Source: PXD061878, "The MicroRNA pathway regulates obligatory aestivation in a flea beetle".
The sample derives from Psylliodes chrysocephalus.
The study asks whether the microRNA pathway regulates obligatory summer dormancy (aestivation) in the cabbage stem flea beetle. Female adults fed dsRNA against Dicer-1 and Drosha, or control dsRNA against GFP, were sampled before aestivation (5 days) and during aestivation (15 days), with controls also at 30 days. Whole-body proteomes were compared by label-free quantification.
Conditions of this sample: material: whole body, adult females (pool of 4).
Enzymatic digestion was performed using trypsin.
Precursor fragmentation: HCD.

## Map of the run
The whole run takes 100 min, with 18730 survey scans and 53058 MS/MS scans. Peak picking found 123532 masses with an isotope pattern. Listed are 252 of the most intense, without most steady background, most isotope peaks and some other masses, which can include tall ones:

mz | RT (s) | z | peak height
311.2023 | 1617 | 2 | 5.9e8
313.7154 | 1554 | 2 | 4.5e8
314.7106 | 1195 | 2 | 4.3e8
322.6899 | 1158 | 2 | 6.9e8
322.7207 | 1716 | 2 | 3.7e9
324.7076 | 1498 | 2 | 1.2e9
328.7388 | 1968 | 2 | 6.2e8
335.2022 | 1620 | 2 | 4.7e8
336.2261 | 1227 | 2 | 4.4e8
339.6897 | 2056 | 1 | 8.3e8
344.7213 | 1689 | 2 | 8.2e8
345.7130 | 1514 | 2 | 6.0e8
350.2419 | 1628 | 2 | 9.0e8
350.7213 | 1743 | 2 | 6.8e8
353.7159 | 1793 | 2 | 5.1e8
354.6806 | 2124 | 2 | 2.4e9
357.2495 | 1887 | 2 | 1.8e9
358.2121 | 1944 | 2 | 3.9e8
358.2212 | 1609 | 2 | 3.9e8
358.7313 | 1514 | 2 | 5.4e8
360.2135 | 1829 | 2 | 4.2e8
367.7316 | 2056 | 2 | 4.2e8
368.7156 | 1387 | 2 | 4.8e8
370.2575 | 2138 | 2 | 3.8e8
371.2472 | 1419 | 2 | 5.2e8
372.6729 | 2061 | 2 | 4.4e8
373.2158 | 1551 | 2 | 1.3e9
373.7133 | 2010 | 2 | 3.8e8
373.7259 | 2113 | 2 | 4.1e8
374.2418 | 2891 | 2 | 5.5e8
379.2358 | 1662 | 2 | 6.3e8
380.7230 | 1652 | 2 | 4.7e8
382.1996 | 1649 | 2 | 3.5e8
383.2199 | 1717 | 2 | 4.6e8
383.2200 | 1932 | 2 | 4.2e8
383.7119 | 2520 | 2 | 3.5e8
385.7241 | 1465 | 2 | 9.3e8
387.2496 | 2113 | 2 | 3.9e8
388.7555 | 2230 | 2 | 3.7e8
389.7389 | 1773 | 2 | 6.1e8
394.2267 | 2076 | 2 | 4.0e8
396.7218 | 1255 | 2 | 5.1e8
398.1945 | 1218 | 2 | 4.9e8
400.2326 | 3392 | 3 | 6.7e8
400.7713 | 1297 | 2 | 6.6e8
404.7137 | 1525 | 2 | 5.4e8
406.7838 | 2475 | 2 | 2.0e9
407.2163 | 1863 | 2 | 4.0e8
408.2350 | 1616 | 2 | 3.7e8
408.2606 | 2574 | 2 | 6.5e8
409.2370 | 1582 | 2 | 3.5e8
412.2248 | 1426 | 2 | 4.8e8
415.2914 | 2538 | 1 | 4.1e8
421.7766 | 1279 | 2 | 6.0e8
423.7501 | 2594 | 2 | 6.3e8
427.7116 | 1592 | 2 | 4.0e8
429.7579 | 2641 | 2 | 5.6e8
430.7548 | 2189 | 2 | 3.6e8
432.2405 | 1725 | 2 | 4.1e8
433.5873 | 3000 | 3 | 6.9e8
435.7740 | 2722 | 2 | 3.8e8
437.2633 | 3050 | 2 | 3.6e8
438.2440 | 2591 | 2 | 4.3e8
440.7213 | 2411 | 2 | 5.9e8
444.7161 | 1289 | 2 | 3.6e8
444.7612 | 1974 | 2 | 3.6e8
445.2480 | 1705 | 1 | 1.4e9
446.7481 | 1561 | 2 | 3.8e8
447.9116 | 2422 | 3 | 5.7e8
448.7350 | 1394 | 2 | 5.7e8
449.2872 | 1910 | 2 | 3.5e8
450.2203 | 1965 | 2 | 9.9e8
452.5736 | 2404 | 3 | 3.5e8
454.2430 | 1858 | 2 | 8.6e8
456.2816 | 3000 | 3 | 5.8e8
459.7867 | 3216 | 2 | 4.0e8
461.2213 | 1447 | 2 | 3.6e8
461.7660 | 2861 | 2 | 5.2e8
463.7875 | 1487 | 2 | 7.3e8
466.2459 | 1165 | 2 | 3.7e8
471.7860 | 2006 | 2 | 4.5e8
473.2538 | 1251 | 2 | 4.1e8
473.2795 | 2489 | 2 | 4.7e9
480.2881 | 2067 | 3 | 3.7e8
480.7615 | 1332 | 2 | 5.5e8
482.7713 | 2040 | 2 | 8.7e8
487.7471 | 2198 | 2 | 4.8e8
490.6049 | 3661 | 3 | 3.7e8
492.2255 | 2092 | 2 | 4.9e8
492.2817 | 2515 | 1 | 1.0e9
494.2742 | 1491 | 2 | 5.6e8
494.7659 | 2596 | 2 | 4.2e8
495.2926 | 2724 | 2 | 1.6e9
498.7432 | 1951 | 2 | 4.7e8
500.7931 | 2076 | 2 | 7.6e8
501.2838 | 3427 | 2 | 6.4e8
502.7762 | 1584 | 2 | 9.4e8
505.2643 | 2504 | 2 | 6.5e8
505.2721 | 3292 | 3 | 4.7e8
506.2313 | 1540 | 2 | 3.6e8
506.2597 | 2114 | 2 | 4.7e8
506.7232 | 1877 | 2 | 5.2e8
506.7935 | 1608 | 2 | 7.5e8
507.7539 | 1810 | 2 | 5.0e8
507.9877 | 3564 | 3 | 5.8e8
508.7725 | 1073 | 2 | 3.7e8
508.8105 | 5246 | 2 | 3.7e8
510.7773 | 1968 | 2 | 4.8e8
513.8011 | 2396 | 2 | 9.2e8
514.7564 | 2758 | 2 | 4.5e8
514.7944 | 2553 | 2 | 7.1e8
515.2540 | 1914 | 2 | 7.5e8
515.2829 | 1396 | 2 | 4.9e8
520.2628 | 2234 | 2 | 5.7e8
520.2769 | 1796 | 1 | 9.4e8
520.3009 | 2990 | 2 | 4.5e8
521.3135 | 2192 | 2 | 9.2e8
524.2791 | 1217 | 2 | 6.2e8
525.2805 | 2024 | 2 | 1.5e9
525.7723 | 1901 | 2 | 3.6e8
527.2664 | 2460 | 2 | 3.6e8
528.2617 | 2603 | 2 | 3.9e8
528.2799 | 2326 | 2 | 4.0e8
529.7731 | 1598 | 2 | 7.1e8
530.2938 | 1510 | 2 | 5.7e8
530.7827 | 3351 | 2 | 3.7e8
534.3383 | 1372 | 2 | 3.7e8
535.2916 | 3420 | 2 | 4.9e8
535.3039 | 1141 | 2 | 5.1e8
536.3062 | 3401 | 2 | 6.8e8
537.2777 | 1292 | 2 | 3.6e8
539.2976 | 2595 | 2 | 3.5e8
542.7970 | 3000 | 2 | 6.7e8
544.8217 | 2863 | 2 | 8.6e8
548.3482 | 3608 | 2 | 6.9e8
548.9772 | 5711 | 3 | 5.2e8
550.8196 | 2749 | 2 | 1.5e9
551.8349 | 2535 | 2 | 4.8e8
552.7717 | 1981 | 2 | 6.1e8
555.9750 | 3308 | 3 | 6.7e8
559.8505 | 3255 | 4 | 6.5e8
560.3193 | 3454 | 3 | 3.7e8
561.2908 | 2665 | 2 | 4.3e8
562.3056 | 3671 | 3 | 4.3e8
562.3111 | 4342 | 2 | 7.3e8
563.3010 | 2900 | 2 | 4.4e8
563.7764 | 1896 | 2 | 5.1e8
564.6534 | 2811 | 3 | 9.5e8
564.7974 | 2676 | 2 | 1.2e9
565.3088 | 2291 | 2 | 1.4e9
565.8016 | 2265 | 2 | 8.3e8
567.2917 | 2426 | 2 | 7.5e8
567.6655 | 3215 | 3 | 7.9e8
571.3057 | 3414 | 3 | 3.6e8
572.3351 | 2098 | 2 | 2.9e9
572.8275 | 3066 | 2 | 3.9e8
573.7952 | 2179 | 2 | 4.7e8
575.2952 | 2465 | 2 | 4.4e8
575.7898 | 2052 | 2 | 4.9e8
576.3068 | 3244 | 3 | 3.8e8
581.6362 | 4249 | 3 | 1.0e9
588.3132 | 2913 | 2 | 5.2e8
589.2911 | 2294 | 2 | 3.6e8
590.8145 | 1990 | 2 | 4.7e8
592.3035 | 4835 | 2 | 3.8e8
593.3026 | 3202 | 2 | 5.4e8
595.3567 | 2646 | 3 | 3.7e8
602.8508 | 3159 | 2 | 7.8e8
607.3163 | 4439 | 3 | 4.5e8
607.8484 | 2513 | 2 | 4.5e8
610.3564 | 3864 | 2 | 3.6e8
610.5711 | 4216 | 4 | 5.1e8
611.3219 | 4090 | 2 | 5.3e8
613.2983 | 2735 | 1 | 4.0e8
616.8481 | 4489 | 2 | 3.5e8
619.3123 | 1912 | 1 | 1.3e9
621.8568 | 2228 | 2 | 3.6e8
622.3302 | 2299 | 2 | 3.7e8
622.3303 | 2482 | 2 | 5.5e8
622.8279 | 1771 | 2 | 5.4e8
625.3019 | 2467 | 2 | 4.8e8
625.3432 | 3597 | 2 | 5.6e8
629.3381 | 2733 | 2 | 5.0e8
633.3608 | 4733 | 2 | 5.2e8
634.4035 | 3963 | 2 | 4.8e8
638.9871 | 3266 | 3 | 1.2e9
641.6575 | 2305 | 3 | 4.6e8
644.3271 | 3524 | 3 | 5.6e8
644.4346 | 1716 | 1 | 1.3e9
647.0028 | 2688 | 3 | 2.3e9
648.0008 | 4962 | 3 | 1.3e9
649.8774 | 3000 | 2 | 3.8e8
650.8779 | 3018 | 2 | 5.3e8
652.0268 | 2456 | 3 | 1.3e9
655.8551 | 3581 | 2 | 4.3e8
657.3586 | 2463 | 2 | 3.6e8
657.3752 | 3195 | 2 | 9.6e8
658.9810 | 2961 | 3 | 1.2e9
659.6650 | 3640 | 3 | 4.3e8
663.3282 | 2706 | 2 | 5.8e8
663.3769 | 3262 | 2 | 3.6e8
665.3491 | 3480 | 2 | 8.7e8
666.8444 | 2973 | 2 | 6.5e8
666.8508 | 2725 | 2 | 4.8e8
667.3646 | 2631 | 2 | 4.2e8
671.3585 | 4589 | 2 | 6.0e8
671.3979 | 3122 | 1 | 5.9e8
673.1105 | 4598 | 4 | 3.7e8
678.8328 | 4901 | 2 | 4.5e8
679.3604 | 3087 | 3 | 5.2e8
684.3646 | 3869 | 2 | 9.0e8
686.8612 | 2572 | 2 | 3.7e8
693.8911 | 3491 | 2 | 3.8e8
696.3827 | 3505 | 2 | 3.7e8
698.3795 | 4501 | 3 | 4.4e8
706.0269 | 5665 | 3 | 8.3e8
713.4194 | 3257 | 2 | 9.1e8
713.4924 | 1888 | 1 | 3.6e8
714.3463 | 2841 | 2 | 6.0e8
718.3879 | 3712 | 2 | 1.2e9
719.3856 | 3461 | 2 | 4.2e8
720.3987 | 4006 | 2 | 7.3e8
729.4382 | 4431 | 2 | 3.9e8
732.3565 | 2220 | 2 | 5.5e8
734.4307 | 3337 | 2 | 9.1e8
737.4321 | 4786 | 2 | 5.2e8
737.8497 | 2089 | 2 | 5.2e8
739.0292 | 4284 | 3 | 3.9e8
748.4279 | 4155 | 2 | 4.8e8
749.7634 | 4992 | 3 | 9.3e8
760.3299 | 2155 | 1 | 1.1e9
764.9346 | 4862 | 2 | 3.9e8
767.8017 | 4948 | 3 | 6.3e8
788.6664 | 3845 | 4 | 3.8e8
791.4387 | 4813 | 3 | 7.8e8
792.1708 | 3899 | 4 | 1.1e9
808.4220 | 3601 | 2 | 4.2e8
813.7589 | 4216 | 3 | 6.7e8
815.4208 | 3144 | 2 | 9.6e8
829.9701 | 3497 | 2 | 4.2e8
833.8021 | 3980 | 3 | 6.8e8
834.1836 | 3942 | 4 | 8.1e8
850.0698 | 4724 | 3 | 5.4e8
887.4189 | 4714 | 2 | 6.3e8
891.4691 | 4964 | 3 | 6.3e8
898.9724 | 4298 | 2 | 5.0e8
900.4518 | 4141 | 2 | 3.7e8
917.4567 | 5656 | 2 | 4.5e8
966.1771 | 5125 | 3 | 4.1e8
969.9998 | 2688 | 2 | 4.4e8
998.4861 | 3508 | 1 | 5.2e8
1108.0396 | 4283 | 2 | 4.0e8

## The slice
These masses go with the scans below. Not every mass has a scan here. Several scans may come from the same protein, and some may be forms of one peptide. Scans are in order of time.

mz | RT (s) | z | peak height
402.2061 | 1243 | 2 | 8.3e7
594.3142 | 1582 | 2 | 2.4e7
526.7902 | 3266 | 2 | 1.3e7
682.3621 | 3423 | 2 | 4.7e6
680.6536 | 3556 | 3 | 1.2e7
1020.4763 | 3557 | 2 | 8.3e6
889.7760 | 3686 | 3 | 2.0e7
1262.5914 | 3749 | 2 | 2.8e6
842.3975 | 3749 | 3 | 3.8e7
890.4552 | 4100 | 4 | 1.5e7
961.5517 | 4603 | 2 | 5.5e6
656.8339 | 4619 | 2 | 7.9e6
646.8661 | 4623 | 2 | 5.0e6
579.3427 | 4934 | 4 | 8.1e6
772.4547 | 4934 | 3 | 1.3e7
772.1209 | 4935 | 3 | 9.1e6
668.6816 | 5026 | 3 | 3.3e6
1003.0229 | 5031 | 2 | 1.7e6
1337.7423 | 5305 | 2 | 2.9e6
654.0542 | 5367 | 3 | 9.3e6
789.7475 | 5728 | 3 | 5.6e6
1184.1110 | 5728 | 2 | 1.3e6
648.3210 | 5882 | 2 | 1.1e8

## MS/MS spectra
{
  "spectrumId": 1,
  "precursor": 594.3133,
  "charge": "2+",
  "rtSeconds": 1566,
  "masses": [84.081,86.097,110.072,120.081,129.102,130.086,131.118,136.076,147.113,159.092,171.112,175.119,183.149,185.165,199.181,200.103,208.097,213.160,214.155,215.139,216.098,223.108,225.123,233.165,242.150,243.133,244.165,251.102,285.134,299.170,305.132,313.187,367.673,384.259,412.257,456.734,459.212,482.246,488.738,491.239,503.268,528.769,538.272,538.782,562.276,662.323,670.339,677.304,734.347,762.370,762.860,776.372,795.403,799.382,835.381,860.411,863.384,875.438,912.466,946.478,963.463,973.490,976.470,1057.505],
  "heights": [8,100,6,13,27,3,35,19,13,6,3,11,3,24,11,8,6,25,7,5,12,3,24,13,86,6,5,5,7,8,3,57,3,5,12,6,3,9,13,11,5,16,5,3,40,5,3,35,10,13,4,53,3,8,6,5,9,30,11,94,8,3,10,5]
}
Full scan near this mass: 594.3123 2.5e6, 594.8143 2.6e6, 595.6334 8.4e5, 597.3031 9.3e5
What each peak is: 175.119 [y1 +R] | 491.239 [y4 +GVC(cam)] | 562.276 [y5 +A] | 677.304 [y6 +D] | 776.372 [y7 +V] | 875.438 [y8 +V] | 946.478 [y9 +A] | 242.150 [b2 +IQ] | 313.187 [b3 +A] | 412.257 [b4 +V] | 1057.505 [y10-NH3] | 528.769 [y10-H2O++] | 225.123 [b2-NH3] | 214.155 [a2] | 384.259 [a4] | 171.112 [internal AV] | 200.103 [internal QA] | 299.170 [internal QAV] | 86.097 [imm L/I]
Likeliest peptide: IQAVVDAGVC(cam)R, almost certain
Source protein: Importin subunit alpha (PSYICH_LOCUS14783, A0A9P0GI08)

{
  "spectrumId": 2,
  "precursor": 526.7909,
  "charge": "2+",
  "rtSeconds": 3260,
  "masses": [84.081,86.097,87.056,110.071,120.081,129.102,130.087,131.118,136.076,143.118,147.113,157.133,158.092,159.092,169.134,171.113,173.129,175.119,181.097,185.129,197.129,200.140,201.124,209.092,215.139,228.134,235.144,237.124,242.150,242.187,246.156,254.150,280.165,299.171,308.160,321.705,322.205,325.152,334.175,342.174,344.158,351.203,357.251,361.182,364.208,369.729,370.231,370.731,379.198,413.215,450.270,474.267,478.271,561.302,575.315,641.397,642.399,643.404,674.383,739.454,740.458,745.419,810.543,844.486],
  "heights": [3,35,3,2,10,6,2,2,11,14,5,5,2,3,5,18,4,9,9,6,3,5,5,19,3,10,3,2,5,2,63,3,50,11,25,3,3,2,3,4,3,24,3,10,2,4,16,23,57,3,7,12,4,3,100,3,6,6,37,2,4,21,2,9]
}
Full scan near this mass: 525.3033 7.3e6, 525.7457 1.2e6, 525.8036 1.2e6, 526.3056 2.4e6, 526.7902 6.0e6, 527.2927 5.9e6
What each peak is: 175.119 [y1 +R] | 246.156 [y2 +A] | 361.182 [y3 +D] | 474.267 [y4 +L] | 575.315 [y5 +T] | 674.383 [y6 +V] | 745.419 [y7 +A] | 844.486 [y8 +V] | 209.092 [b2 +(pyro)-QP] | 308.160 [b3 +V] | 379.198 [b4 +A] | 478.271 [b5 +V] | 158.092 [y1-NH3] | 344.158 [y3-NH3] | 364.208 [y7-H2O++] | 561.302 [b6-H2O] | 181.097 [a2] | 280.165 [a3] | 351.203 [a4] | 450.270 [a5] | 143.118 [internal VA-CO] | 169.134 [internal PV-CO] | 171.113 [internal VA] | 173.129 [internal VT-CO] | 197.129 [internal PV] | 201.124 [internal VT] | 215.139 [internal TL] | 86.097 [imm L/I]
Likeliest peptide: (pyro)-QPVAVTLDAR, almost certain
Source protein: Uncharacterized protein (PSYICH_LOCUS6375, A0A9P0CXR4)

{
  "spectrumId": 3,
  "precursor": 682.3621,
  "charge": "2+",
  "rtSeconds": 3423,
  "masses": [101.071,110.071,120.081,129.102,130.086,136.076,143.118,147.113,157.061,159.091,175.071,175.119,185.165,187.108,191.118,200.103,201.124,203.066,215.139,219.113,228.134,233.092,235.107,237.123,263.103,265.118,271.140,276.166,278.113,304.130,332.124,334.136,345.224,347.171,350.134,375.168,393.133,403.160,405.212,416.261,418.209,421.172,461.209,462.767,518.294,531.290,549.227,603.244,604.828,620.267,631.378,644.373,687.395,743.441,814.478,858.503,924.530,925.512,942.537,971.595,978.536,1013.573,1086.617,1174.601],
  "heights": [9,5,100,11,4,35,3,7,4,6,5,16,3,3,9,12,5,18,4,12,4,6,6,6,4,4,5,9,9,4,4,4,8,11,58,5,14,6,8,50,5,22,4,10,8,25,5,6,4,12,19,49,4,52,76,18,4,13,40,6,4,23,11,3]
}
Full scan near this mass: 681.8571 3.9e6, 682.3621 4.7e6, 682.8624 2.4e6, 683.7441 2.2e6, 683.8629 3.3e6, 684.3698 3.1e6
What each peak is: 175.119 [y1 +R] | 276.166 [y2 +T] | 405.212 [y3 +E] | 518.294 [y4 +L] | 631.378 [y5 +L] | 858.503 [y7 +NI] | 971.595 [y8 +L] | 1086.617 [y9 +D] | 278.113 [b2 +YN] | 620.267 [b5 +DLN] | 603.244 [b5-NH3] | 136.076 [imm Y]
Likeliest peptide: YNDLNILLETR, almost certain
Source protein: Peptide-N(4)-(N-acetyl-beta-glucosaminyl)asparagine amidase (PSYICH_LOCUS8265, A0A9P0GBX0)
Likely interfering peptide: SDFAQAVIDAGIR/2 at m/z 681.85, with 203.066 [b2] | 345.224 [y3] | 350.134 [b3] | 416.261 [y4] | 421.172 [b4] | 531.290 [y5] | 549.227 [b5] | 644.373 [y6] | 743.441 [y7] | 814.478 [y8] | 942.537 [y9] | 1013.573 [y10]

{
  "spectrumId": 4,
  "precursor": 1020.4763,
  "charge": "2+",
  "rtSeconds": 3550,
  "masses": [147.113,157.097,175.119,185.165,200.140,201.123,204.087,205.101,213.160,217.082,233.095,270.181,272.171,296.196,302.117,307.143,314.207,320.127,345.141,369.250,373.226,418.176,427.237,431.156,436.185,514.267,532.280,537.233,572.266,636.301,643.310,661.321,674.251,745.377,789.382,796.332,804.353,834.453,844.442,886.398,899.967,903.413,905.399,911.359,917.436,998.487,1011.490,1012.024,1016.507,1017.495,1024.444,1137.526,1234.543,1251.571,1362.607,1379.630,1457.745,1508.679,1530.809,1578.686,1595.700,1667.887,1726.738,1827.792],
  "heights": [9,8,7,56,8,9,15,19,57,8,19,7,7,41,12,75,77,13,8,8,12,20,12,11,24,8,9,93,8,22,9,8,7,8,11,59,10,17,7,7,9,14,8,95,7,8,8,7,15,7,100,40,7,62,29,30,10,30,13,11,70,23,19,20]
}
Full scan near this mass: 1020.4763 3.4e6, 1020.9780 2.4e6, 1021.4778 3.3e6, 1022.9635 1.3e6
What each peak is: 147.113 [y1 +K] | 307.143 [y2 +C(cam)] | 436.185 [y3 +E] | 537.233 [y4 +T] | 636.301 [y5 +V] | 796.332 [y6 +C(cam)] | 911.359 [y7 +D] | 1024.444 [y8 +L] | 1137.526 [y9 +L] | 1251.571 [y10 +N] | 1379.630 [y11 +Q] | 1508.679 [y12 +E] | 1595.700 [y13 +S] | 1726.738 [y14 +M] | 1827.792 [y15 +T] | 213.160 [b2 +LV] | 314.207 [b3 +T] | 532.280 [b5 +MS] | 661.321 [b6 +E] | 789.382 [b7 +Q] | 1016.507 [b9 +NL] | 418.176 [y3-H2O] | 1234.543 [y10-NH3] | 1362.607 [y11-NH3] | 1578.686 [y13-NH3] | 905.399 [y15-H2O++] | 296.196 [b3-H2O] | 427.237 [b4-H2O] | 514.267 [b5-H2O] | 643.310 [b6-H2O] | 886.398 [b8-NH3] | 998.487 [b9-H2O] | 185.165 [a2] | 201.123 [internal VT] | 205.101 [internal TM-CO] | 217.082 [internal SE] | 233.095 [internal TM] | 302.117 [internal TMS-H2O] | 320.127 [internal TMS] | 345.141 [internal SEQ]
Likeliest peptide: LVTMSEQNLLDC(cam)VTEC(cam)K, almost certain
Source protein: Uncharacterized protein (PSYICH_LOCUS6375, A0A9P0CXR4)

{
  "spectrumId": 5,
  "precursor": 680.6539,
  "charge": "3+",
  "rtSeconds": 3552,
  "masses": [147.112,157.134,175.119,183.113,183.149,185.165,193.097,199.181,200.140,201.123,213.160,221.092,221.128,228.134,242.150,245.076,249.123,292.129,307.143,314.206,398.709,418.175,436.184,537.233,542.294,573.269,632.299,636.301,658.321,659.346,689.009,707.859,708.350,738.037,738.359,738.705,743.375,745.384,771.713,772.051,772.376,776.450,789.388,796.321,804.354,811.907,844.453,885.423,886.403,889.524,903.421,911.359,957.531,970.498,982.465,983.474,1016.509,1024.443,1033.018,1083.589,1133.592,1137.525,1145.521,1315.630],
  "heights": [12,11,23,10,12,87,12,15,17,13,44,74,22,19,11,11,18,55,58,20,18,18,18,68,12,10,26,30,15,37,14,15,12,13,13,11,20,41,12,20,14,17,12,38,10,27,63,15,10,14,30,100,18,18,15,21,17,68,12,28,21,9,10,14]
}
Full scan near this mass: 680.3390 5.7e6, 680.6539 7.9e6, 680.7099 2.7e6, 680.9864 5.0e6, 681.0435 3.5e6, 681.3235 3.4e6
Same neutral mass as scan 4, at another charge and at about the same time. The peaks in common include that scan's y1, y2, y3, y4, y5, y7, y8 and y9.
What each peak is: 147.112 [y1 +K] | 307.143 [y2 +C(cam)] | 436.184 [y3 +E] | 537.233 [y4 +T] | 636.301 [y5 +V] | 911.359 [y7 +DC(cam)] | 1024.443 [y8 +L] | 1137.525 [y9 +L] | 213.160 [b2 +LV] | 314.206 [b3 +T] | 789.388 [b7] | 903.421 [b8 +N] | 1016.509 [b9 +L] | 418.175 [y3-H2O] | 886.403 [b8-NH3] | 185.165 [a2] | 183.113 [internal VT-H2O] | 200.140 [internal NL-CO] | 201.123 [internal VT] | 228.134 [internal NL]
Likeliest peptide: LVTMSEQNLLDC(cam)VTEC(cam)K, almost certain
Source protein: Uncharacterized protein (PSYICH_LOCUS6375, A0A9P0CXR4)
Likely interfering peptide: YGALTFVDEVHAVGLYGEHGAGIGER/4 at m/z 680.09, with 175.119 [y1] | 221.092 [b2] | 292.129 [b3] | 659.346 [y7] | 982.465 [y10] | 1315.630 [y13]

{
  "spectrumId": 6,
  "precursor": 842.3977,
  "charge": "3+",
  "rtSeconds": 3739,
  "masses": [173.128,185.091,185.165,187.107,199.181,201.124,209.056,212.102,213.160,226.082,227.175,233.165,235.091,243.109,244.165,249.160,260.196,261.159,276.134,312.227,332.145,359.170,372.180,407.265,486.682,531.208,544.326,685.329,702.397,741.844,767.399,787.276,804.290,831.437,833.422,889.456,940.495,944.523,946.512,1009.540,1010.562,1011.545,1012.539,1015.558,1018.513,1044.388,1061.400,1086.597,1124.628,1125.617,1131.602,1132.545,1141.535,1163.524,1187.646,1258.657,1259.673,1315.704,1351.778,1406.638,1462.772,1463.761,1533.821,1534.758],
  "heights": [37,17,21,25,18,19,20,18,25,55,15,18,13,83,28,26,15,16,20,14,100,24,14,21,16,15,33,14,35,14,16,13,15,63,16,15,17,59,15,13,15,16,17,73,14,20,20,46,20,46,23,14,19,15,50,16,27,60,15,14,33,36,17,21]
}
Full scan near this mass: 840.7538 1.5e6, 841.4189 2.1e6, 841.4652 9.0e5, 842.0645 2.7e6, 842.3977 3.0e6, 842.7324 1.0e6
What each peak is: 260.196 [y2 +IK] | 407.265 [y3 +F] | 544.326 [y4 +H] | 702.397 [y6 +SA] | 831.437 [y7 +E] | 944.523 [y8 +I] | 1015.558 [y9 +A] | 1086.597 [y10 +A] | 1187.646 [y11 +T] | 1315.704 [y13 +GA] | 1462.772 [y14 +F] | 1533.821 [y15 +A] | 767.399 [y15++] | 243.109 [b2 +NQ] | 804.290 [b8] | 1061.400 [b10 +WA] | 226.082 [b2-NH3] | 787.276 [b8-NH3] | 1044.388 [b10-NH3] | 233.165 [internal FI-CO] | 261.159 [internal FI] | 276.134 [internal AFG] | 359.170 [internal TWA]
Likeliest peptide: NQGGC(cam)EGTWAFGATAAIESAHFIK as its M+2 isotope, almost certain
Source protein: Uncharacterized protein (PSYICH_LOCUS6375, A0A9P0CXR4)

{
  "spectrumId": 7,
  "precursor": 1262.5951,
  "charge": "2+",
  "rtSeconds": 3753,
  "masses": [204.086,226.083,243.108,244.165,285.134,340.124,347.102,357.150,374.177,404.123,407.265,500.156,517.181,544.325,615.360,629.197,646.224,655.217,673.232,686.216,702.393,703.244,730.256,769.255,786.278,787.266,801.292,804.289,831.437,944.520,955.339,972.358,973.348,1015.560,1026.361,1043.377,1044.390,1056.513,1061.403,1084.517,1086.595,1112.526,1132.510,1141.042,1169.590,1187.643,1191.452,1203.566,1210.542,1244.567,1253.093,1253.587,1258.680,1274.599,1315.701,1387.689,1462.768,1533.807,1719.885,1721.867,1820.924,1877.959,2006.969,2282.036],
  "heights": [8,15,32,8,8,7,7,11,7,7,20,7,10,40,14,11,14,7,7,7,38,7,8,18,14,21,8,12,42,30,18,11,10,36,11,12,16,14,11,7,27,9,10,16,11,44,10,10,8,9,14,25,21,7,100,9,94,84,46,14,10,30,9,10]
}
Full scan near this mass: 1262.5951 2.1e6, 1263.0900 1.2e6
What each peak is: 407.265 [y3 +FIK] | 544.325 [y4 +H] | 615.360 [y5 +A] | 702.393 [y6 +S] | 831.437 [y7 +E] | 944.520 [y8 +I] | 1015.560 [y9 +A] | 1086.595 [y10 +A] | 1187.643 [y11 +T] | 1258.680 [y12 +A] | 1315.701 [y13 +G] | 1462.768 [y14 +F] | 1533.807 [y15 +A] | 1719.885 [y16 +W] | 1820.924 [y17 +T] | 1877.959 [y18 +G] | 1112.526 [y21++ +GC(cam)E] | 1141.042 [y22++ +G] | 243.108 [b2 +NQ] | 357.150 [b4 +GG] | 517.181 [b5 +C(cam)] | 646.224 [b6 +E] | 703.244 [b7 +G] | 804.289 [b8 +T] | 1061.403 [b10 +WA] | 1132.510 [b22++] | 226.083 [b2-NH3] | 340.124 [b4-NH3] | 500.156 [b5-NH3] | 629.197 [b6-NH3] | 686.216 [b7-NH3] | 786.278 [b8-H2O] | 787.266 [b8-NH3] | 972.358 [b9-H2O] | 973.348 [b9-NH3] | 1044.390 [b10-NH3] | 1191.452 [b11-NH3] | 1253.093 [precursor-H2O++] | 1253.587 [precursor-NH3++] | 285.134 [internal HF] | 347.102 [internal GC(cam)E] | 404.123 [internal GGC(cam)E]
Likeliest peptide: NQGGC(cam)EGTWAFGATAAIESAHFIK as its M+1 isotope, almost certain
Source protein: Uncharacterized protein (PSYICH_LOCUS6375, A0A9P0CXR4)

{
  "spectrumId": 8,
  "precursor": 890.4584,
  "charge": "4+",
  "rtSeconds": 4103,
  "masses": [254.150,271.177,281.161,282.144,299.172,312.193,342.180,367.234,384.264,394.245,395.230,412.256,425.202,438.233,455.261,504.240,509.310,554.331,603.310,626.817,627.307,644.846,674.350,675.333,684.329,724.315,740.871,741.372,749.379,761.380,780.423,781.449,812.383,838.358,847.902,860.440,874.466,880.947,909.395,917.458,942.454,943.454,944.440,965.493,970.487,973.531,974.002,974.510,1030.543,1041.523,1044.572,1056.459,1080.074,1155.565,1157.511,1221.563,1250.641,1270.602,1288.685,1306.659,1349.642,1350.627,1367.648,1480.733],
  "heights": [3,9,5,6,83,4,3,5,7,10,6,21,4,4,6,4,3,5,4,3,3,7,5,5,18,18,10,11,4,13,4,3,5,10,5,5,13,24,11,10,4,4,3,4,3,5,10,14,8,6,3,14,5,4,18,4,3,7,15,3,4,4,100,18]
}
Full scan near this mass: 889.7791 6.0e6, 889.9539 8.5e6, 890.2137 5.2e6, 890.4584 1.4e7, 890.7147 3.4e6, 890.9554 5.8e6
What each peak is: 1288.685 [y11] | 644.846 [y11++] | 780.423 [y14++ +SAL] | 860.440 [y15++ +C(cam)] | 917.458 [y16++ +N] | 974.002 [y17++ +L] | 1030.543 [y18++ +I] | 1080.074 [y19++ +V] | 342.180 [b4] | 455.261 [b5 +I] | 554.331 [b6 +V] | 942.454 [b10] | 1041.523 [b11 +V] | 965.493 [y17-NH3++] | 438.233 [b5-NH3] | 1480.733 [b15-NH3] | 943.454 [b10 isotope] | 974.510 [y17++ isotope]
Likeliest peptide: AVGNIVTGDDVQTQVILNC(cam)SALPC(cam)LHHLLSSPK as its M+2 isotope, about even; alternatively AVGNIVTGDDVQTQ(deam)VILNC(cam)SALPC(cam)LHHLLSSPK as its M+1 isotope, less likely; alternatively AVGNIVTGDDVQ(deam)TQVILNC(cam)SALPC(cam)LHHLLSSPK as its M+1 isotope, less likely
The 1 Da shift has two readings: isotope or deamidation.
Source protein: Importin subunit alpha (PSYICH_LOCUS14783, A0A9P0GI08)

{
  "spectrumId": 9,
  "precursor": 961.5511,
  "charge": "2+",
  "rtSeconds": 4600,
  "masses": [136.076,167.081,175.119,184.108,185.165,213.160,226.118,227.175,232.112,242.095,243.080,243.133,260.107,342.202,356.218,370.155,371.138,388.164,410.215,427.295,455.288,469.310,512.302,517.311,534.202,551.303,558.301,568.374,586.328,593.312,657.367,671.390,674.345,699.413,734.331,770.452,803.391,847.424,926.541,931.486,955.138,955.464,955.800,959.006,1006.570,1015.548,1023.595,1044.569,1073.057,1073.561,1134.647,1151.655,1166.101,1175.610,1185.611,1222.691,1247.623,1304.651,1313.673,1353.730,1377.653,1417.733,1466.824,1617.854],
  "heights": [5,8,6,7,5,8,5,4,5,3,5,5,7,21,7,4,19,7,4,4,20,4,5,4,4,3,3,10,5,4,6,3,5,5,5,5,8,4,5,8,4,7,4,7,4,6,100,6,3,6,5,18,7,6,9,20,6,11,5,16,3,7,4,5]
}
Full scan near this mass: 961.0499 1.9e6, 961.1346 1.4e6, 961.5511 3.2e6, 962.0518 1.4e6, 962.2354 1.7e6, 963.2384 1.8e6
What each peak is: 175.119 [y1 +R] | 517.311 [y5] | 926.541 [y9] | 1023.595 [y10 +P] | 512.302 [y10++] | 1151.655 [y11 +Q] | 1222.691 [y12 +A] | 1353.730 [y13 +M] | 1466.824 [y14 +L] | 213.160 [b2 +LV] | 342.202 [b3 +E] | 455.288 [b4 +L] | 568.374 [b5 +L] | 699.413 [b6 +M] | 770.452 [b7 +A] | 1006.570 [y10-NH3] | 185.165 [a2] | 427.295 [a4] | 226.118 [internal QP] | 227.175 [internal LL] | 243.133 [internal EL] | 356.218 [internal ELL]
Likeliest peptide: LVELLMAQPPNVVSAALR as its M+1 isotope, almost certain
Source protein: Importin subunit alpha (PSYICH_LOCUS14783, A0A9P0GI08)

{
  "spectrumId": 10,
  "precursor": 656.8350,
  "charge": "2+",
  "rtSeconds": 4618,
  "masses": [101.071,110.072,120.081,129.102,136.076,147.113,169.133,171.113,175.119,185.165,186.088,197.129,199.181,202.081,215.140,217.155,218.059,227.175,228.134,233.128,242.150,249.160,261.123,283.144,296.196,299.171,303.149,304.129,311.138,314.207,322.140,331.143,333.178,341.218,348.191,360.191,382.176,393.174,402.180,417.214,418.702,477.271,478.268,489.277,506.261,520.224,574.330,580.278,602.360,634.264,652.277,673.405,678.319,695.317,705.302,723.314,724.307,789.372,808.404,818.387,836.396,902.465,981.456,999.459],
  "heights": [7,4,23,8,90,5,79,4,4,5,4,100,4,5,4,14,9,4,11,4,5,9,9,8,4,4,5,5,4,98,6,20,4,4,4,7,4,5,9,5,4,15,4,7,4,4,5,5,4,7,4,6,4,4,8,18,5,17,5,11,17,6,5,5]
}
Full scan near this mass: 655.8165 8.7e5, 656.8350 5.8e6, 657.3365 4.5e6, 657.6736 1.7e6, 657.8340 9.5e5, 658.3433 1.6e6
What each peak is: 217.155 [y2 +VV] | 314.207 [y3 +P] | 477.271 [y4 +Y] | 218.059 [b2 +C(cam)G] | 331.143 [b3 +I] | 402.180 [b4 +A] | 652.277 [b6 +SY] | 723.314 [b7 +A] | 836.396 [b8 +L] | 999.459 [b9 +Y] | 296.196 [y3-H2O] | 634.264 [b6-H2O] | 705.302 [b7-H2O] | 818.387 [b8-H2O] | 981.456 [b9-H2O] | 303.149 [a3] | 695.317 [a7] | 808.404 [a8] | 169.133 [internal PV-CO] | 171.113 [internal GI] | 197.129 [internal PV] | 233.128 [internal YP-CO] | 242.150 [internal GIA] | 261.123 [internal YP] | 304.129 [internal ASY-H2O] | 322.140 [internal ASY] | 348.191 [internal YAL] | 360.191 [internal YPV] | 393.174 [internal ASYA] | 136.076 [imm Y]
Likeliest peptide: C(cam)GIASYALYPVV, almost certain
Source protein: Uncharacterized protein (PSYICH_LOCUS6375, A0A9P0CXR4)

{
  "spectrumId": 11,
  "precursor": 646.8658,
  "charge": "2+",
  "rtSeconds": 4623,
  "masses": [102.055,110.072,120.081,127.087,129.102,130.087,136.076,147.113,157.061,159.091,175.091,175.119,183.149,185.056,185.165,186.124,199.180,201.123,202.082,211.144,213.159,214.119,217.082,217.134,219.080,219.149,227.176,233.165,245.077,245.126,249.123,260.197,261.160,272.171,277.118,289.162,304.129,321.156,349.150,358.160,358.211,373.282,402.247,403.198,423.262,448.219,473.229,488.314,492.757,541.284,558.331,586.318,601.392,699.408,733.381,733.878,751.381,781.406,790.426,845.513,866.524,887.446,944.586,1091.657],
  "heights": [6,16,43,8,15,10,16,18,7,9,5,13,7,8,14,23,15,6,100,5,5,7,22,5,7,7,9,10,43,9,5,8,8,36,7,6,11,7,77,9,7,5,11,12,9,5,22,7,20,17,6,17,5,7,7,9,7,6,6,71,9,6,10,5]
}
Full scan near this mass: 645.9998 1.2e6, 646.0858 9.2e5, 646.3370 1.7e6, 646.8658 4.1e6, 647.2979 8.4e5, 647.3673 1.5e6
What each peak is: 147.113 [y1 +K] | 260.197 [y2 +L] | 373.282 [y3 +I] | 601.392 [y5 +ID] | 845.513 [y7 +PF] | 423.262 [y7++] | 944.586 [y8 +V] | 1091.657 [y9 +F] | 202.082 [b2 +SN] | 349.150 [b3 +F] | 448.219 [b4 +V] | 129.102 [y1-H2O] | 130.087 [y1-NH3] | 185.056 [b2-NH3] | 321.156 [a3] | 199.180 [internal IL-CO] | 217.134 [internal PF-CO] | 227.176 [internal IL] | 233.165 [internal FI-CO] | 245.126 [internal PF] | 261.160 [internal FI] | 358.211 [internal PFI] | 699.408 [internal PFIDIL] | 120.081 [imm F]
Likeliest peptide: SNFVPFIDILK, almost certain
Source protein: AFG1-like ATPase (PSYICH_LOCUS14146, A0A9P0D3P7)

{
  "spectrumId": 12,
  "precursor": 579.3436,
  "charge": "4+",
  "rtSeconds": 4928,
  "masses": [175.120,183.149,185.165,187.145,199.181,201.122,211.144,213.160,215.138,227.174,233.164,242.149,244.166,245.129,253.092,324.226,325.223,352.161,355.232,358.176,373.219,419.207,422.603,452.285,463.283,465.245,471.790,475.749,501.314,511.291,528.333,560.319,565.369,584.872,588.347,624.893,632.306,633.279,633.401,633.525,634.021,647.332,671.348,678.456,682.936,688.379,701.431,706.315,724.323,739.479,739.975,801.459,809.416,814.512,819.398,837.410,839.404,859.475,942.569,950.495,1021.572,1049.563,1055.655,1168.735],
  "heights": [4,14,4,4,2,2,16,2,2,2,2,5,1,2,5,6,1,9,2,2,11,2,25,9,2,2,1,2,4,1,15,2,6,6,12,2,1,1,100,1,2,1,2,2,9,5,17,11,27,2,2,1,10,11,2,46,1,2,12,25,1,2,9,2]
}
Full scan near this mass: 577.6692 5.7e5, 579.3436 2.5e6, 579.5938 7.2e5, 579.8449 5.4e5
What each peak is: 175.120 [y1 +R] | 373.219 [y3 +PT] | 501.314 [y4 +K] | 588.347 [y5 +S] | 701.431 [y6 +L] | 814.512 [y7 +I] | 942.569 [y8 +Q] | 471.790 [y8++] | 1055.655 [y9 +L] | 528.333 [y9++] | 1168.735 [y10 +L] | 584.872 [y10++] | 633.401 [y11++ +P] | 422.603 [y11+++] | 682.936 [y12++ +V] | 739.479 [y13++ +L] | 253.092 [b2 +DH] | 352.161 [b3 +V] | 465.245 [b4 +L] | 724.323 [b7 +DSG] | 837.410 [b8 +I] | 419.207 [b8++] | 950.495 [b9 +L] | 475.749 [b9++] | 1049.563 [b10 +V] | 624.893 [y11-NH3++] | 706.315 [b7-H2O] | 819.398 [b8-H2O] | 809.416 [a8] | 1021.572 [a10] | 183.149 [internal PL-CO] | 185.165 [internal VL-CO] | 199.181 [internal IL-CO] | 201.122 [internal LS] | 211.144 [internal PL] | 213.160 [internal VL] | 227.174 [internal IL] | 242.149 [internal LQ] | 324.226 [internal PLL] | 355.232 [internal LLQ] | 452.285 [internal PLLQ] | 565.369 [internal PLLQI] | 678.456 [internal PLLQIL] | 739.975 [y13++ isotope]
Likeliest peptide: DHVLDSGILVPLLQILSKPTR, almost certain
Source protein: Importin subunit alpha (PSYICH_LOCUS14783, A0A9P0GI08)

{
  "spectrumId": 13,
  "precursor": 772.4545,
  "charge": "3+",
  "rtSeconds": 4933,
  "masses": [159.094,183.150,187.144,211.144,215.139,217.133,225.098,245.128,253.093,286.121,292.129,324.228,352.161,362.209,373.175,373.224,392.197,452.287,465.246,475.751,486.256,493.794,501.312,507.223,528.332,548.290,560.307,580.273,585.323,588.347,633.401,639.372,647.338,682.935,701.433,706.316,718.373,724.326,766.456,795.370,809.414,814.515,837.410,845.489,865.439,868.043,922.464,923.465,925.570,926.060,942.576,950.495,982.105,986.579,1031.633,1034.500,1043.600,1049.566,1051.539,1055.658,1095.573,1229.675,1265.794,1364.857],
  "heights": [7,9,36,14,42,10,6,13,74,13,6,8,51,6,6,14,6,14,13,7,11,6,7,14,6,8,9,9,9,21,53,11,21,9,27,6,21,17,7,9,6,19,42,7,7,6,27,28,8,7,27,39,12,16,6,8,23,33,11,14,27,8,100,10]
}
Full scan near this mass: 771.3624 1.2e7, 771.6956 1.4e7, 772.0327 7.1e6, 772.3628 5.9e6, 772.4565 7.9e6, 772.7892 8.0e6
What each peak is: 373.224 [y3 +PTR] | 501.312 [y4 +K] | 588.347 [y5 +S] | 701.433 [y6 +L] | 814.515 [y7 +I] | 942.576 [y8 +Q] | 1055.658 [y9 +L] | 528.332 [y9++] | 1265.794 [y11 +PL] | 633.401 [y11++] | 1364.857 [y12 +V] | 682.935 [y12++] | 868.043 [y16++] | 982.105 [y18++ +LD] | 1031.633 [y19++ +V] | 253.093 [b2 +DH] | 352.161 [b3 +V] | 465.246 [b4 +L] | 580.273 [b5 +D] | 724.326 [b7 +SG] | 837.410 [b8 +I] | 950.495 [b9 +L] | 475.751 [b9++] | 1049.566 [b10 +V] | 706.316 [b7-H2O] | 225.098 [a2] | 809.414 [a8] | 183.150 [internal PL-CO] | 211.144 [internal PL] | 324.228 [internal PLL] | 373.175 [internal LDSG] | 452.287 [internal PLLQ]
Likeliest peptide: DHVLDSGILVPLLQILSKPTR as its M+1 isotope, almost certain
Source protein: Importin subunit alpha (PSYICH_LOCUS14783, A0A9P0GI08)

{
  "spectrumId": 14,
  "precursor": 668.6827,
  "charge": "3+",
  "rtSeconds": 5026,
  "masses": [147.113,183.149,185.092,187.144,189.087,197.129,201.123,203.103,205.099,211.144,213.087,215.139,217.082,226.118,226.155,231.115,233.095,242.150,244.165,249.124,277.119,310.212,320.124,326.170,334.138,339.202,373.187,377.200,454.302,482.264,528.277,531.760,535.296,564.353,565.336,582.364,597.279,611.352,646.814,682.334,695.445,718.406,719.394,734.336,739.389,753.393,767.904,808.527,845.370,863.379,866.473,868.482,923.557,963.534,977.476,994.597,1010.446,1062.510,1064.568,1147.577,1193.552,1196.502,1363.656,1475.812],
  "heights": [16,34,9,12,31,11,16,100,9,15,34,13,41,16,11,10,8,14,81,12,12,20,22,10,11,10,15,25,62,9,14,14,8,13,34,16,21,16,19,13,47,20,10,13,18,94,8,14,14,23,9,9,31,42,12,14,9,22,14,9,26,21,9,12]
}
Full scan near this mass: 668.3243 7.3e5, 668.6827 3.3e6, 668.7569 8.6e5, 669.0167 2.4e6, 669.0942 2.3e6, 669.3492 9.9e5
What each peak is: 147.113 [y1 +K] | 244.165 [y2 +P] | 454.302 [y4 +PL] | 582.364 [y5 +Q] | 695.445 [y6 +L] | 808.527 [y7 +L] | 923.557 [y8 +D] | 994.597 [y9 +A] | 205.099 [b2 +FG] | 320.124 [b3 +D] | 734.336 [b7] | 863.379 [b8 +E] | 1010.446 [b9 +F] | 1196.502 [b11 +AD] | 226.155 [y2-H2O] | 565.336 [y5-NH3] | 845.370 [b8-H2O] | 334.138 [internal FAD] | 339.202 [internal LQP]
Likeliest peptide: FGDLTAEEFADLLQPLPK, almost certain
Source protein: Uncharacterized protein (PSYICH_LOCUS6375, A0A9P0CXR4)
Likely interfering peptide: SELGGKFEDVMVALMTPLPQFYAK/4 at m/z 668.59, with 217.082 [b2] | 753.393 [y6] | 866.473 [y7] | 963.534 [y8] | 1062.510 [b10] | 1193.552 [b11] | 1363.656 [b13]

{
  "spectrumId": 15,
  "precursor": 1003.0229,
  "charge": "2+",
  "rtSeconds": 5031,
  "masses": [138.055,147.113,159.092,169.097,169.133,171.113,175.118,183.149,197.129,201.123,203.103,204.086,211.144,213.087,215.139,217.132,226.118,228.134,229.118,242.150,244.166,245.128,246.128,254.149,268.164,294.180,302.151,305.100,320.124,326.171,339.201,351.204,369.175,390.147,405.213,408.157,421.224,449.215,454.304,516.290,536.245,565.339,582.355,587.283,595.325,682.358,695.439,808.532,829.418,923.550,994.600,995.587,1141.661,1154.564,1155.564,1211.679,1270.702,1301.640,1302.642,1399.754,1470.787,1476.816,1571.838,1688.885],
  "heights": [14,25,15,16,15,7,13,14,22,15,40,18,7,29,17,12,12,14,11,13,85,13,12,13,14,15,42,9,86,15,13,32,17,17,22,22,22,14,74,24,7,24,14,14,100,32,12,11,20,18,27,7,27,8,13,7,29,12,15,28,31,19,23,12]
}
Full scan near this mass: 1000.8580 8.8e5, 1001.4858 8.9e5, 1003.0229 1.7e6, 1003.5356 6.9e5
What each peak is: 147.113 [y1 +K] | 244.166 [y2 +P] | 454.304 [y4 +PL] | 582.355 [y5 +Q] | 695.439 [y6 +L] | 808.532 [y7 +L] | 923.550 [y8 +D] | 994.600 [y9 +A] | 1141.661 [y10 +F] | 1270.702 [y11 +E] | 1399.754 [y12 +E] | 1470.787 [y13 +A] | 1571.838 [y14 +T] | 320.124 [b3 +FGD] | 565.339 [y5-NH3] | 587.283 [b6-H2O] | 339.201 [internal LQP]
Likeliest peptide: FGDLTAEEFADLLQPLPK as its M+1 isotope, almost certain
Source protein: Uncharacterized protein (PSYICH_LOCUS6375, A0A9P0CXR4)

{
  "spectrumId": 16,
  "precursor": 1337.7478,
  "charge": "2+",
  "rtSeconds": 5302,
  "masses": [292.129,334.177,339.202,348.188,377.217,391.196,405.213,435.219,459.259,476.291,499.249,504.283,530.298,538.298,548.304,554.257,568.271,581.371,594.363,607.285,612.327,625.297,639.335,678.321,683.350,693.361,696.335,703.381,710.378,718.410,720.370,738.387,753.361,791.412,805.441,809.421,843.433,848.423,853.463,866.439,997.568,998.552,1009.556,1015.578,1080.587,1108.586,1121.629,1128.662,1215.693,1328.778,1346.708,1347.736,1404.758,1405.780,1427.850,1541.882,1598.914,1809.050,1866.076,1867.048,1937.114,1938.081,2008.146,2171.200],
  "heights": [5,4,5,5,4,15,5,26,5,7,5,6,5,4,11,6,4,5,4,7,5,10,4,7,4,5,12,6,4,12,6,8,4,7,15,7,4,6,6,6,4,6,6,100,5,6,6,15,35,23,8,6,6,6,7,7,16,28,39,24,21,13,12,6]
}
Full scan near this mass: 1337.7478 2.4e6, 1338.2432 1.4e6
What each peak is: 348.188 [y3 +NSK] | 435.219 [y4 +S] | 548.304 [y5 +I] | 718.410 [y7 +GL] | 805.441 [y8 +S] | 1015.578 [y10 +PL] | 1128.662 [y11 +L] | 1215.693 [y12 +S] | 1328.778 [y13 +I] | 1427.850 [y14 +V] | 1541.882 [y15 +N] | 1598.914 [y16 +G] | 1809.050 [y18 +PL] | 1866.076 [y19 +G] | 1937.114 [y20 +A] | 2008.146 [y21 +A] | 2171.200 [y22 +Y] | 405.213 [b4] | 504.283 [b5 +V] | 738.387 [b7 +YA] | 809.421 [b8 +A] | 866.439 [b9 +G] | 1346.708 [b14] | 530.298 [y5-H2O] | 997.568 [y10-H2O] | 998.552 [y10-NH3] | 720.370 [b7-H2O] | 791.412 [b8-H2O] | 848.423 [b9-H2O] | 377.217 [a4] | 292.129 [internal GSF] | 334.177 [internal SFV] | 339.202 [internal AGPL] | 391.196 [internal GSFV] | 594.363 [internal PLGNVI]
Likeliest peptide: IGSFVYAAGPLGNVISLPLSGLISNSK, almost certain
Source protein: Putative inorganic phosphate cotransporter (PSYICH_LOCUS8770, A0A9P0D106)

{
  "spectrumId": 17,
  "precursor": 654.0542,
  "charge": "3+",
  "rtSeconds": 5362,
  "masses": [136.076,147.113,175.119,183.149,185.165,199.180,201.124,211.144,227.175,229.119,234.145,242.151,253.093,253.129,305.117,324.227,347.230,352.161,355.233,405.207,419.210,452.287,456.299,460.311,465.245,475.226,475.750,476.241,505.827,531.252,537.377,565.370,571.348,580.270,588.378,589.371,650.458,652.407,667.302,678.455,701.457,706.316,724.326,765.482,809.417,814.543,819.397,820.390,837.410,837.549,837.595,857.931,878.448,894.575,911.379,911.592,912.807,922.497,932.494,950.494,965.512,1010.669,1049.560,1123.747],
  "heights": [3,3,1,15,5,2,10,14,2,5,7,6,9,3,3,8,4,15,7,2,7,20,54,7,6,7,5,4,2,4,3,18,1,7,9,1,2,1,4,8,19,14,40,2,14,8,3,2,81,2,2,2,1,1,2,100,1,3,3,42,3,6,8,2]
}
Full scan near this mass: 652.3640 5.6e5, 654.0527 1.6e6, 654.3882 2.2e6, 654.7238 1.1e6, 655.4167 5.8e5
Compared with scan 12, this peptide measures about 354.20 Da lighter. Shared peaks include that scan's b3, b4, b7, b8, b8++, b9, b9++ and b10. Moved by the same mass: that scan's y4 to 147.113 (y1 here), y5 to 234.145 (y2 here), y6 to 347.230 (y3 here), y7 to 460.311 (y4 here), y8 to 588.378 (y5 here).
What each peak is: 147.113 [y1 +K] | 234.145 [y2 +S] | 347.230 [y3 +L] | 460.311 [y4 +I] | 588.378 [y5 +Q] | 701.457 [y6 +L] | 814.543 [y7 +L] | 911.592 [y8 +P] | 456.299 [y8++] | 1010.669 [y9 +V] | 505.827 [y9++] | 1123.747 [y10 +L] | 253.093 [b2 +DH] | 352.161 [b3 +V] | 465.245 [b4 +L] | 580.270 [b5 +D] | 667.302 [b6 +S] | 724.326 [b7 +G] | 837.410 [b8 +I] | 419.210 [b8++] | 950.494 [b9 +L] | 475.750 [b9++] | 1049.560 [b10 +V] | 571.348 [y5-NH3] | 894.575 [y8-NH3] | 706.316 [b7-H2O] | 819.397 [b8-H2O] | 932.494 [b9-H2O] | 809.417 [a8] | 922.497 [a9] | 183.149 [internal PL-CO] | 199.180 [internal IL-CO] | 201.124 [internal LS] | 211.144 [internal PL] | 227.175 [internal IL] | 229.119 [internal LD] | 242.151 [internal LQ] | 324.227 [internal PLL] | 355.233 [internal LLQ] | 452.287 [internal PLLQ] | 565.370 [internal PLLQI] | 678.455 [internal PLLQIL]
Likeliest peptide: DHVLDSGILVPLLQILSK, almost certain
Source protein: Importin subunit alpha (PSYICH_LOCUS14783, A0A9P0GI08)

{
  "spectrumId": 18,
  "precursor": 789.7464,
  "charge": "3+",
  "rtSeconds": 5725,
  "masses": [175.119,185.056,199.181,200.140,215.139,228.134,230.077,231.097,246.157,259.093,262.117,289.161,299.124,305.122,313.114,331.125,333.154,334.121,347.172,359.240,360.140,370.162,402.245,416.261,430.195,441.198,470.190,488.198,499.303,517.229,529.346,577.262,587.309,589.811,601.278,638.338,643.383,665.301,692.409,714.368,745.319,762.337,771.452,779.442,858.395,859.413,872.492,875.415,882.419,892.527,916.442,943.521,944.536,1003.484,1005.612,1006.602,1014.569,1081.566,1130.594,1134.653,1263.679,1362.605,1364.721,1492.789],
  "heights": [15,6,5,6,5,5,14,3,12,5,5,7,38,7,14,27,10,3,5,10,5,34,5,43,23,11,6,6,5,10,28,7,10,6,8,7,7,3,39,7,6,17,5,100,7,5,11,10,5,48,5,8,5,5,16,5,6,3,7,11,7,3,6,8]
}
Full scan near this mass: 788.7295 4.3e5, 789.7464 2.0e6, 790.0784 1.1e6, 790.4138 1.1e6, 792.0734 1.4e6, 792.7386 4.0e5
What each peak is: 175.119 [y1 +R] | 246.157 [y2 +A] | 359.240 [y3 +L] | 416.261 [y4 +G] | 529.346 [y5 +I] | 692.409 [y6 +Y] | 779.442 [y7 +S] | 892.527 [y8 +L] | 1005.612 [y9 +L] | 1134.653 [y10 +E] | 1263.679 [y11 +E] | 1492.789 [y14 +GAT] | 331.125 [b3 +DSQ] | 430.195 [b4 +V] | 577.262 [b5 +F] | 762.337 [b7 +NA] | 875.415 [b8 +I] | 1003.484 [b10 +GA] | 1362.605 [b13 +TEE] | 185.056 [b2-H2O] | 313.114 [b3-H2O] | 745.319 [b7-NH3] | 858.395 [b8-NH3] | 200.140 [internal QV-CO] | 228.134 [internal QV] | 231.097 [internal TE] | 259.093 [internal EE] | 262.117 [internal FN] | 333.154 [internal FNA] | 360.140 [internal TEE]
Likeliest peptide: DSQVFNAIGATEELLSYIGLAR, almost certain
Source protein: Corrinoid adenosyltransferase MMAB (PSYICH_LOCUS1513, A0A9P0CIX7)

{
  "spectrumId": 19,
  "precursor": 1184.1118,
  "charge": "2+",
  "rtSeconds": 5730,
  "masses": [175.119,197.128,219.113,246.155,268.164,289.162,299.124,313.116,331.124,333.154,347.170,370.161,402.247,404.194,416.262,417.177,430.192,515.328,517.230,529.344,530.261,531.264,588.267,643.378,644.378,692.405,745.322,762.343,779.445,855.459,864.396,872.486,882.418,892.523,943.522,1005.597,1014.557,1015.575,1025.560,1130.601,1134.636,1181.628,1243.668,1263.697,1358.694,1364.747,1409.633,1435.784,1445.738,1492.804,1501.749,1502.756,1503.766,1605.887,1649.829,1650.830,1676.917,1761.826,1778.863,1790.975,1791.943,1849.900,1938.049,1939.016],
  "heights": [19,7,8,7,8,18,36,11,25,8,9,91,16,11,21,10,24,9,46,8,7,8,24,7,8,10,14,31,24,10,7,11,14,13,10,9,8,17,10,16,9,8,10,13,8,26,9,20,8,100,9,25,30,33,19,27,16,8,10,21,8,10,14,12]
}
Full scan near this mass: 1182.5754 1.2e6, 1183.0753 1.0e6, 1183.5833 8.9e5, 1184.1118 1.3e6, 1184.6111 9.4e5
The same neutral mass as scan 18, in a different charge state and at about the same time. Shared peaks include scan 18's y5, y6, y7, y8, y9, y10, y11 and y14.
What each peak is: 175.119 [y1 +R] | 246.155 [y2 +A] | 416.262 [y4 +GL] | 529.344 [y5 +I] | 692.405 [y6 +Y] | 779.445 [y7 +S] | 892.523 [y8 +L] | 1005.597 [y9 +L] | 1134.636 [y10 +E] | 1263.697 [y11 +E] | 1364.747 [y12 +T] | 1435.784 [y13 +A] | 1492.804 [y14 +G] | 1605.887 [y15 +I] | 1676.917 [y16 +A] | 1790.975 [y17 +N] | 1938.049 [y18 +F] | 331.124 [b3 +DSQ] | 430.192 [b4 +V] | 762.343 [b7 +FNA] | 313.116 [b3-H2O] | 745.322 [b7-NH3] | 333.154 [internal FNA]
Likeliest peptide: DSQVFNAIGATEELLSYIGLAR, almost certain
Source protein: Corrinoid adenosyltransferase MMAB (PSYICH_LOCUS1513, A0A9P0CIX7)

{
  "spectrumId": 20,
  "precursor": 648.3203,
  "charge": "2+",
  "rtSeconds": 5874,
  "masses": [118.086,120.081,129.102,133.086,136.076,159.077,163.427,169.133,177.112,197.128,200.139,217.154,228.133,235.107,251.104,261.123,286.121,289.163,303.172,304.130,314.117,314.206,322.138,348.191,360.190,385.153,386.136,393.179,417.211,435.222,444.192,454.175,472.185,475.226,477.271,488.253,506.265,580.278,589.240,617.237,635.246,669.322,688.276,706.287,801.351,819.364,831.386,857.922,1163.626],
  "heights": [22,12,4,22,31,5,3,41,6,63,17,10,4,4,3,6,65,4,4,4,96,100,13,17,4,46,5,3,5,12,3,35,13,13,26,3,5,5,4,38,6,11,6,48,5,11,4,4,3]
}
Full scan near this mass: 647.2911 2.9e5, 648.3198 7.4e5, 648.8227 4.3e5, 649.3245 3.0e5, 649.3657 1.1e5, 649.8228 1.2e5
Against scan 10, the neutral mass is about 17.03 Da lighter. Recurring here: that scan's y2, y3 and y4. Shifted by that mass: scan 10's b3 to 314.117, b4 to 385.153, b6 to 635.246, b7 to 706.287, b8 to 819.364.
What each peak is: 118.086 [y1 +V] | 217.154 [y2 +V] | 314.206 [y3 +P] | 477.271 [y4 +Y] | 314.117 [b3 +C(pyrocam)GI] | 385.153 [b4 +A] | 472.185 [b5 +S] | 635.246 [b6 +Y] | 706.287 [b7 +A] | 819.364 [b8 +L] | 454.175 [b5-H2O] | 617.237 [b6-H2O] | 688.276 [b7-H2O] | 801.351 [b8-H2O] | 286.121 [a3] | 444.192 [a5] | 159.077 [internal AS] | 169.133 [internal PV-CO] | 197.128 [internal PV] | 235.107 [internal YA] | 251.104 [internal SY] | 261.123 [internal YP] | 304.130 [internal ASY-H2O] | 322.138 [internal ASY] | 348.191 [internal YAL] | 360.190 [internal YPV] | 393.179 [internal ASYA] | 435.222 [internal IASY] | 136.076 [imm Y]
Likeliest peptide: C(pyrocam)GIASYALYPVV, more likely than not
Source protein: Uncharacterized protein (PSYICH_LOCUS6375, A0A9P0CXR4), if the peptide is right

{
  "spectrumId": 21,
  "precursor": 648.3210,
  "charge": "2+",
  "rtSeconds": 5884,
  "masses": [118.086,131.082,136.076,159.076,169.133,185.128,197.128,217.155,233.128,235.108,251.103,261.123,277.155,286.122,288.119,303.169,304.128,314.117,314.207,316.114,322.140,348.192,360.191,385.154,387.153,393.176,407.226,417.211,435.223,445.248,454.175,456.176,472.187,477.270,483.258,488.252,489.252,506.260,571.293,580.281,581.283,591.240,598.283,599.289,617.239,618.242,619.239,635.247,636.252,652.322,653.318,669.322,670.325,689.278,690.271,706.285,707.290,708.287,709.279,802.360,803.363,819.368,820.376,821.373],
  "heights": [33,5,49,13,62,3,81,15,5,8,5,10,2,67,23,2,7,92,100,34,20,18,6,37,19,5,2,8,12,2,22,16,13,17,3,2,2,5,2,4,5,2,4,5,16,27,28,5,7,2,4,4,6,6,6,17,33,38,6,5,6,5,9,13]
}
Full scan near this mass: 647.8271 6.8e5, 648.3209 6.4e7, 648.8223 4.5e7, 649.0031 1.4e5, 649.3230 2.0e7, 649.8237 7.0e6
Relative to scan 10, this peptide measures about 17.03 Da lighter. Recurring here: scan 10's y2, y3 and y4. Shifted by that mass: scan 10's b3 to 314.117, b4 to 385.154, b6 to 635.247, b7 to 706.285, b8 to 819.368.
What each peak is: 118.086 [y1 +V] | 217.155 [y2 +V] | 314.207 [y3 +P] | 477.270 [y4 +Y] | 314.117 [b3 +C(pyrocam)GI] | 385.154 [b4 +A] | 472.187 [b5 +S] | 635.247 [b6 +Y] | 706.285 [b7 +A] | 819.368 [b8 +L] | 454.175 [b5-H2O] | 617.239 [b6-H2O] | 286.122 [a3] | 131.082 [internal AS-CO] | 159.076 [internal AS] | 169.133 [internal PV-CO] | 185.128 [internal IA] | 197.128 [internal PV] | 233.128 [internal YP-CO] | 235.108 [internal YA] | 251.103 [internal SY] | 261.123 [internal YP] | 277.155 [internal LY] | 304.128 [internal ASY-H2O] | 322.140 [internal ASY] | 348.192 [internal YAL] | 360.191 [internal YPV] | 393.176 [internal ASYA] | 435.223 [internal IASY] | 136.076 [imm Y]
Likeliest peptide: C(pyrocam)GIASYALYPVV, more likely than not
Source protein: Uncharacterized protein (PSYICH_LOCUS6375, A0A9P0CXR4), if the peptide is right

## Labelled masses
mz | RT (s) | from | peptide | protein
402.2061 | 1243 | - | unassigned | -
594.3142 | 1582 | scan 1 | IQAVVDAGVC(cam)R | Importin subunit alpha (A0A9P0GI08)
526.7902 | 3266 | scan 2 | (pyro)-QPVAVTLDAR | Uncharacterized protein (A0A9P0CXR4)
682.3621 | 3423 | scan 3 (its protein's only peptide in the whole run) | YNDLNILLETR | Peptide-N(4)-(N-acetyl-beta-glucosaminyl)asparagine amidase (A0A9P0GBX0) (rests on one peptide)
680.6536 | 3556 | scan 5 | LVTMSEQNLLDC(cam)VTEC(cam)K | Uncharacterized protein (A0A9P0CXR4)
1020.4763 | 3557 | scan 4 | LVTMSEQNLLDC(cam)VTEC(cam)K | Uncharacterized protein (A0A9P0CXR4)
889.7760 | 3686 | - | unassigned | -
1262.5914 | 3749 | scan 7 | NQGGC(cam)EGTWAFGATAAIESAHFIK as its M+1 isotope | Uncharacterized protein (A0A9P0CXR4)
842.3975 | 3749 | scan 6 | NQGGC(cam)EGTWAFGATAAIESAHFIK as its M+2 isotope | Uncharacterized protein (A0A9P0CXR4)
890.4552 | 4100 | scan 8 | AVGNIVTGDDVQTQVILNC(cam)SALPC(cam)LHHLLSSPK as its M+2 isotope (uncertain) | Importin subunit alpha (A0A9P0GI08)
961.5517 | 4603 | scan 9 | LVELLMAQPPNVVSAALR as its M+1 isotope | Importin subunit alpha (A0A9P0GI08)
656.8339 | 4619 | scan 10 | C(cam)GIASYALYPVV | Uncharacterized protein (A0A9P0CXR4)
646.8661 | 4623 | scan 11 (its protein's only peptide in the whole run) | SNFVPFIDILK | AFG1-like ATPase (A0A9P0D3P7) (rests on one peptide)
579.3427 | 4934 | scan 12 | DHVLDSGILVPLLQILSKPTR | Importin subunit alpha (A0A9P0GI08)
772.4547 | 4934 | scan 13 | DHVLDSGILVPLLQILSKPTR as its M+1 isotope | Importin subunit alpha (A0A9P0GI08)
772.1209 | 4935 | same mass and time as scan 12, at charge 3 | DHVLDSGILVPLLQILSKPTR | Importin subunit alpha (A0A9P0GI08)
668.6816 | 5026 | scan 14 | FGDLTAEEFADLLQPLPK | Uncharacterized protein (A0A9P0CXR4)
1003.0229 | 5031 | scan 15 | FGDLTAEEFADLLQPLPK as its M+1 isotope | Uncharacterized protein (A0A9P0CXR4)
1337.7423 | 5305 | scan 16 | IGSFVYAAGPLGNVISLPLSGLISNSK | Putative inorganic phosphate cotransporter (A0A9P0D106)
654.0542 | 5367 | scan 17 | DHVLDSGILVPLLQILSK | Importin subunit alpha (A0A9P0GI08)
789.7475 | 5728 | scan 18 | DSQVFNAIGATEELLSYIGLAR | Corrinoid adenosyltransferase MMAB (A0A9P0CIX7)
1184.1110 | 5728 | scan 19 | DSQVFNAIGATEELLSYIGLAR | Corrinoid adenosyltransferase MMAB (A0A9P0CIX7)
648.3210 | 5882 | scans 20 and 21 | C(pyrocam)GIASYALYPVV (uncertain) | Uncharacterized protein (A0A9P0CXR4), if the peptide is right

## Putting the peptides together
- Scans 1, 8, 9, 12, 13 and 17: 5 peptides of Importin subunit alpha (PSYICH_LOCUS14783, A0A9P0GI08). These scans cover residues 193-213, 277-287 and 289-339 of its 526 residues.
- Scans 2, 4, 5, 6, 7, 10, 14 and 15: 5 peptides of Uncharacterized protein (PSYICH_LOCUS6375, A0A9P0CXR4). These scans cover residues 329-346, 382-405, 409-425, 491-500 and 565-576 of its 576 residues. Scans 20 and 21 may belong here too.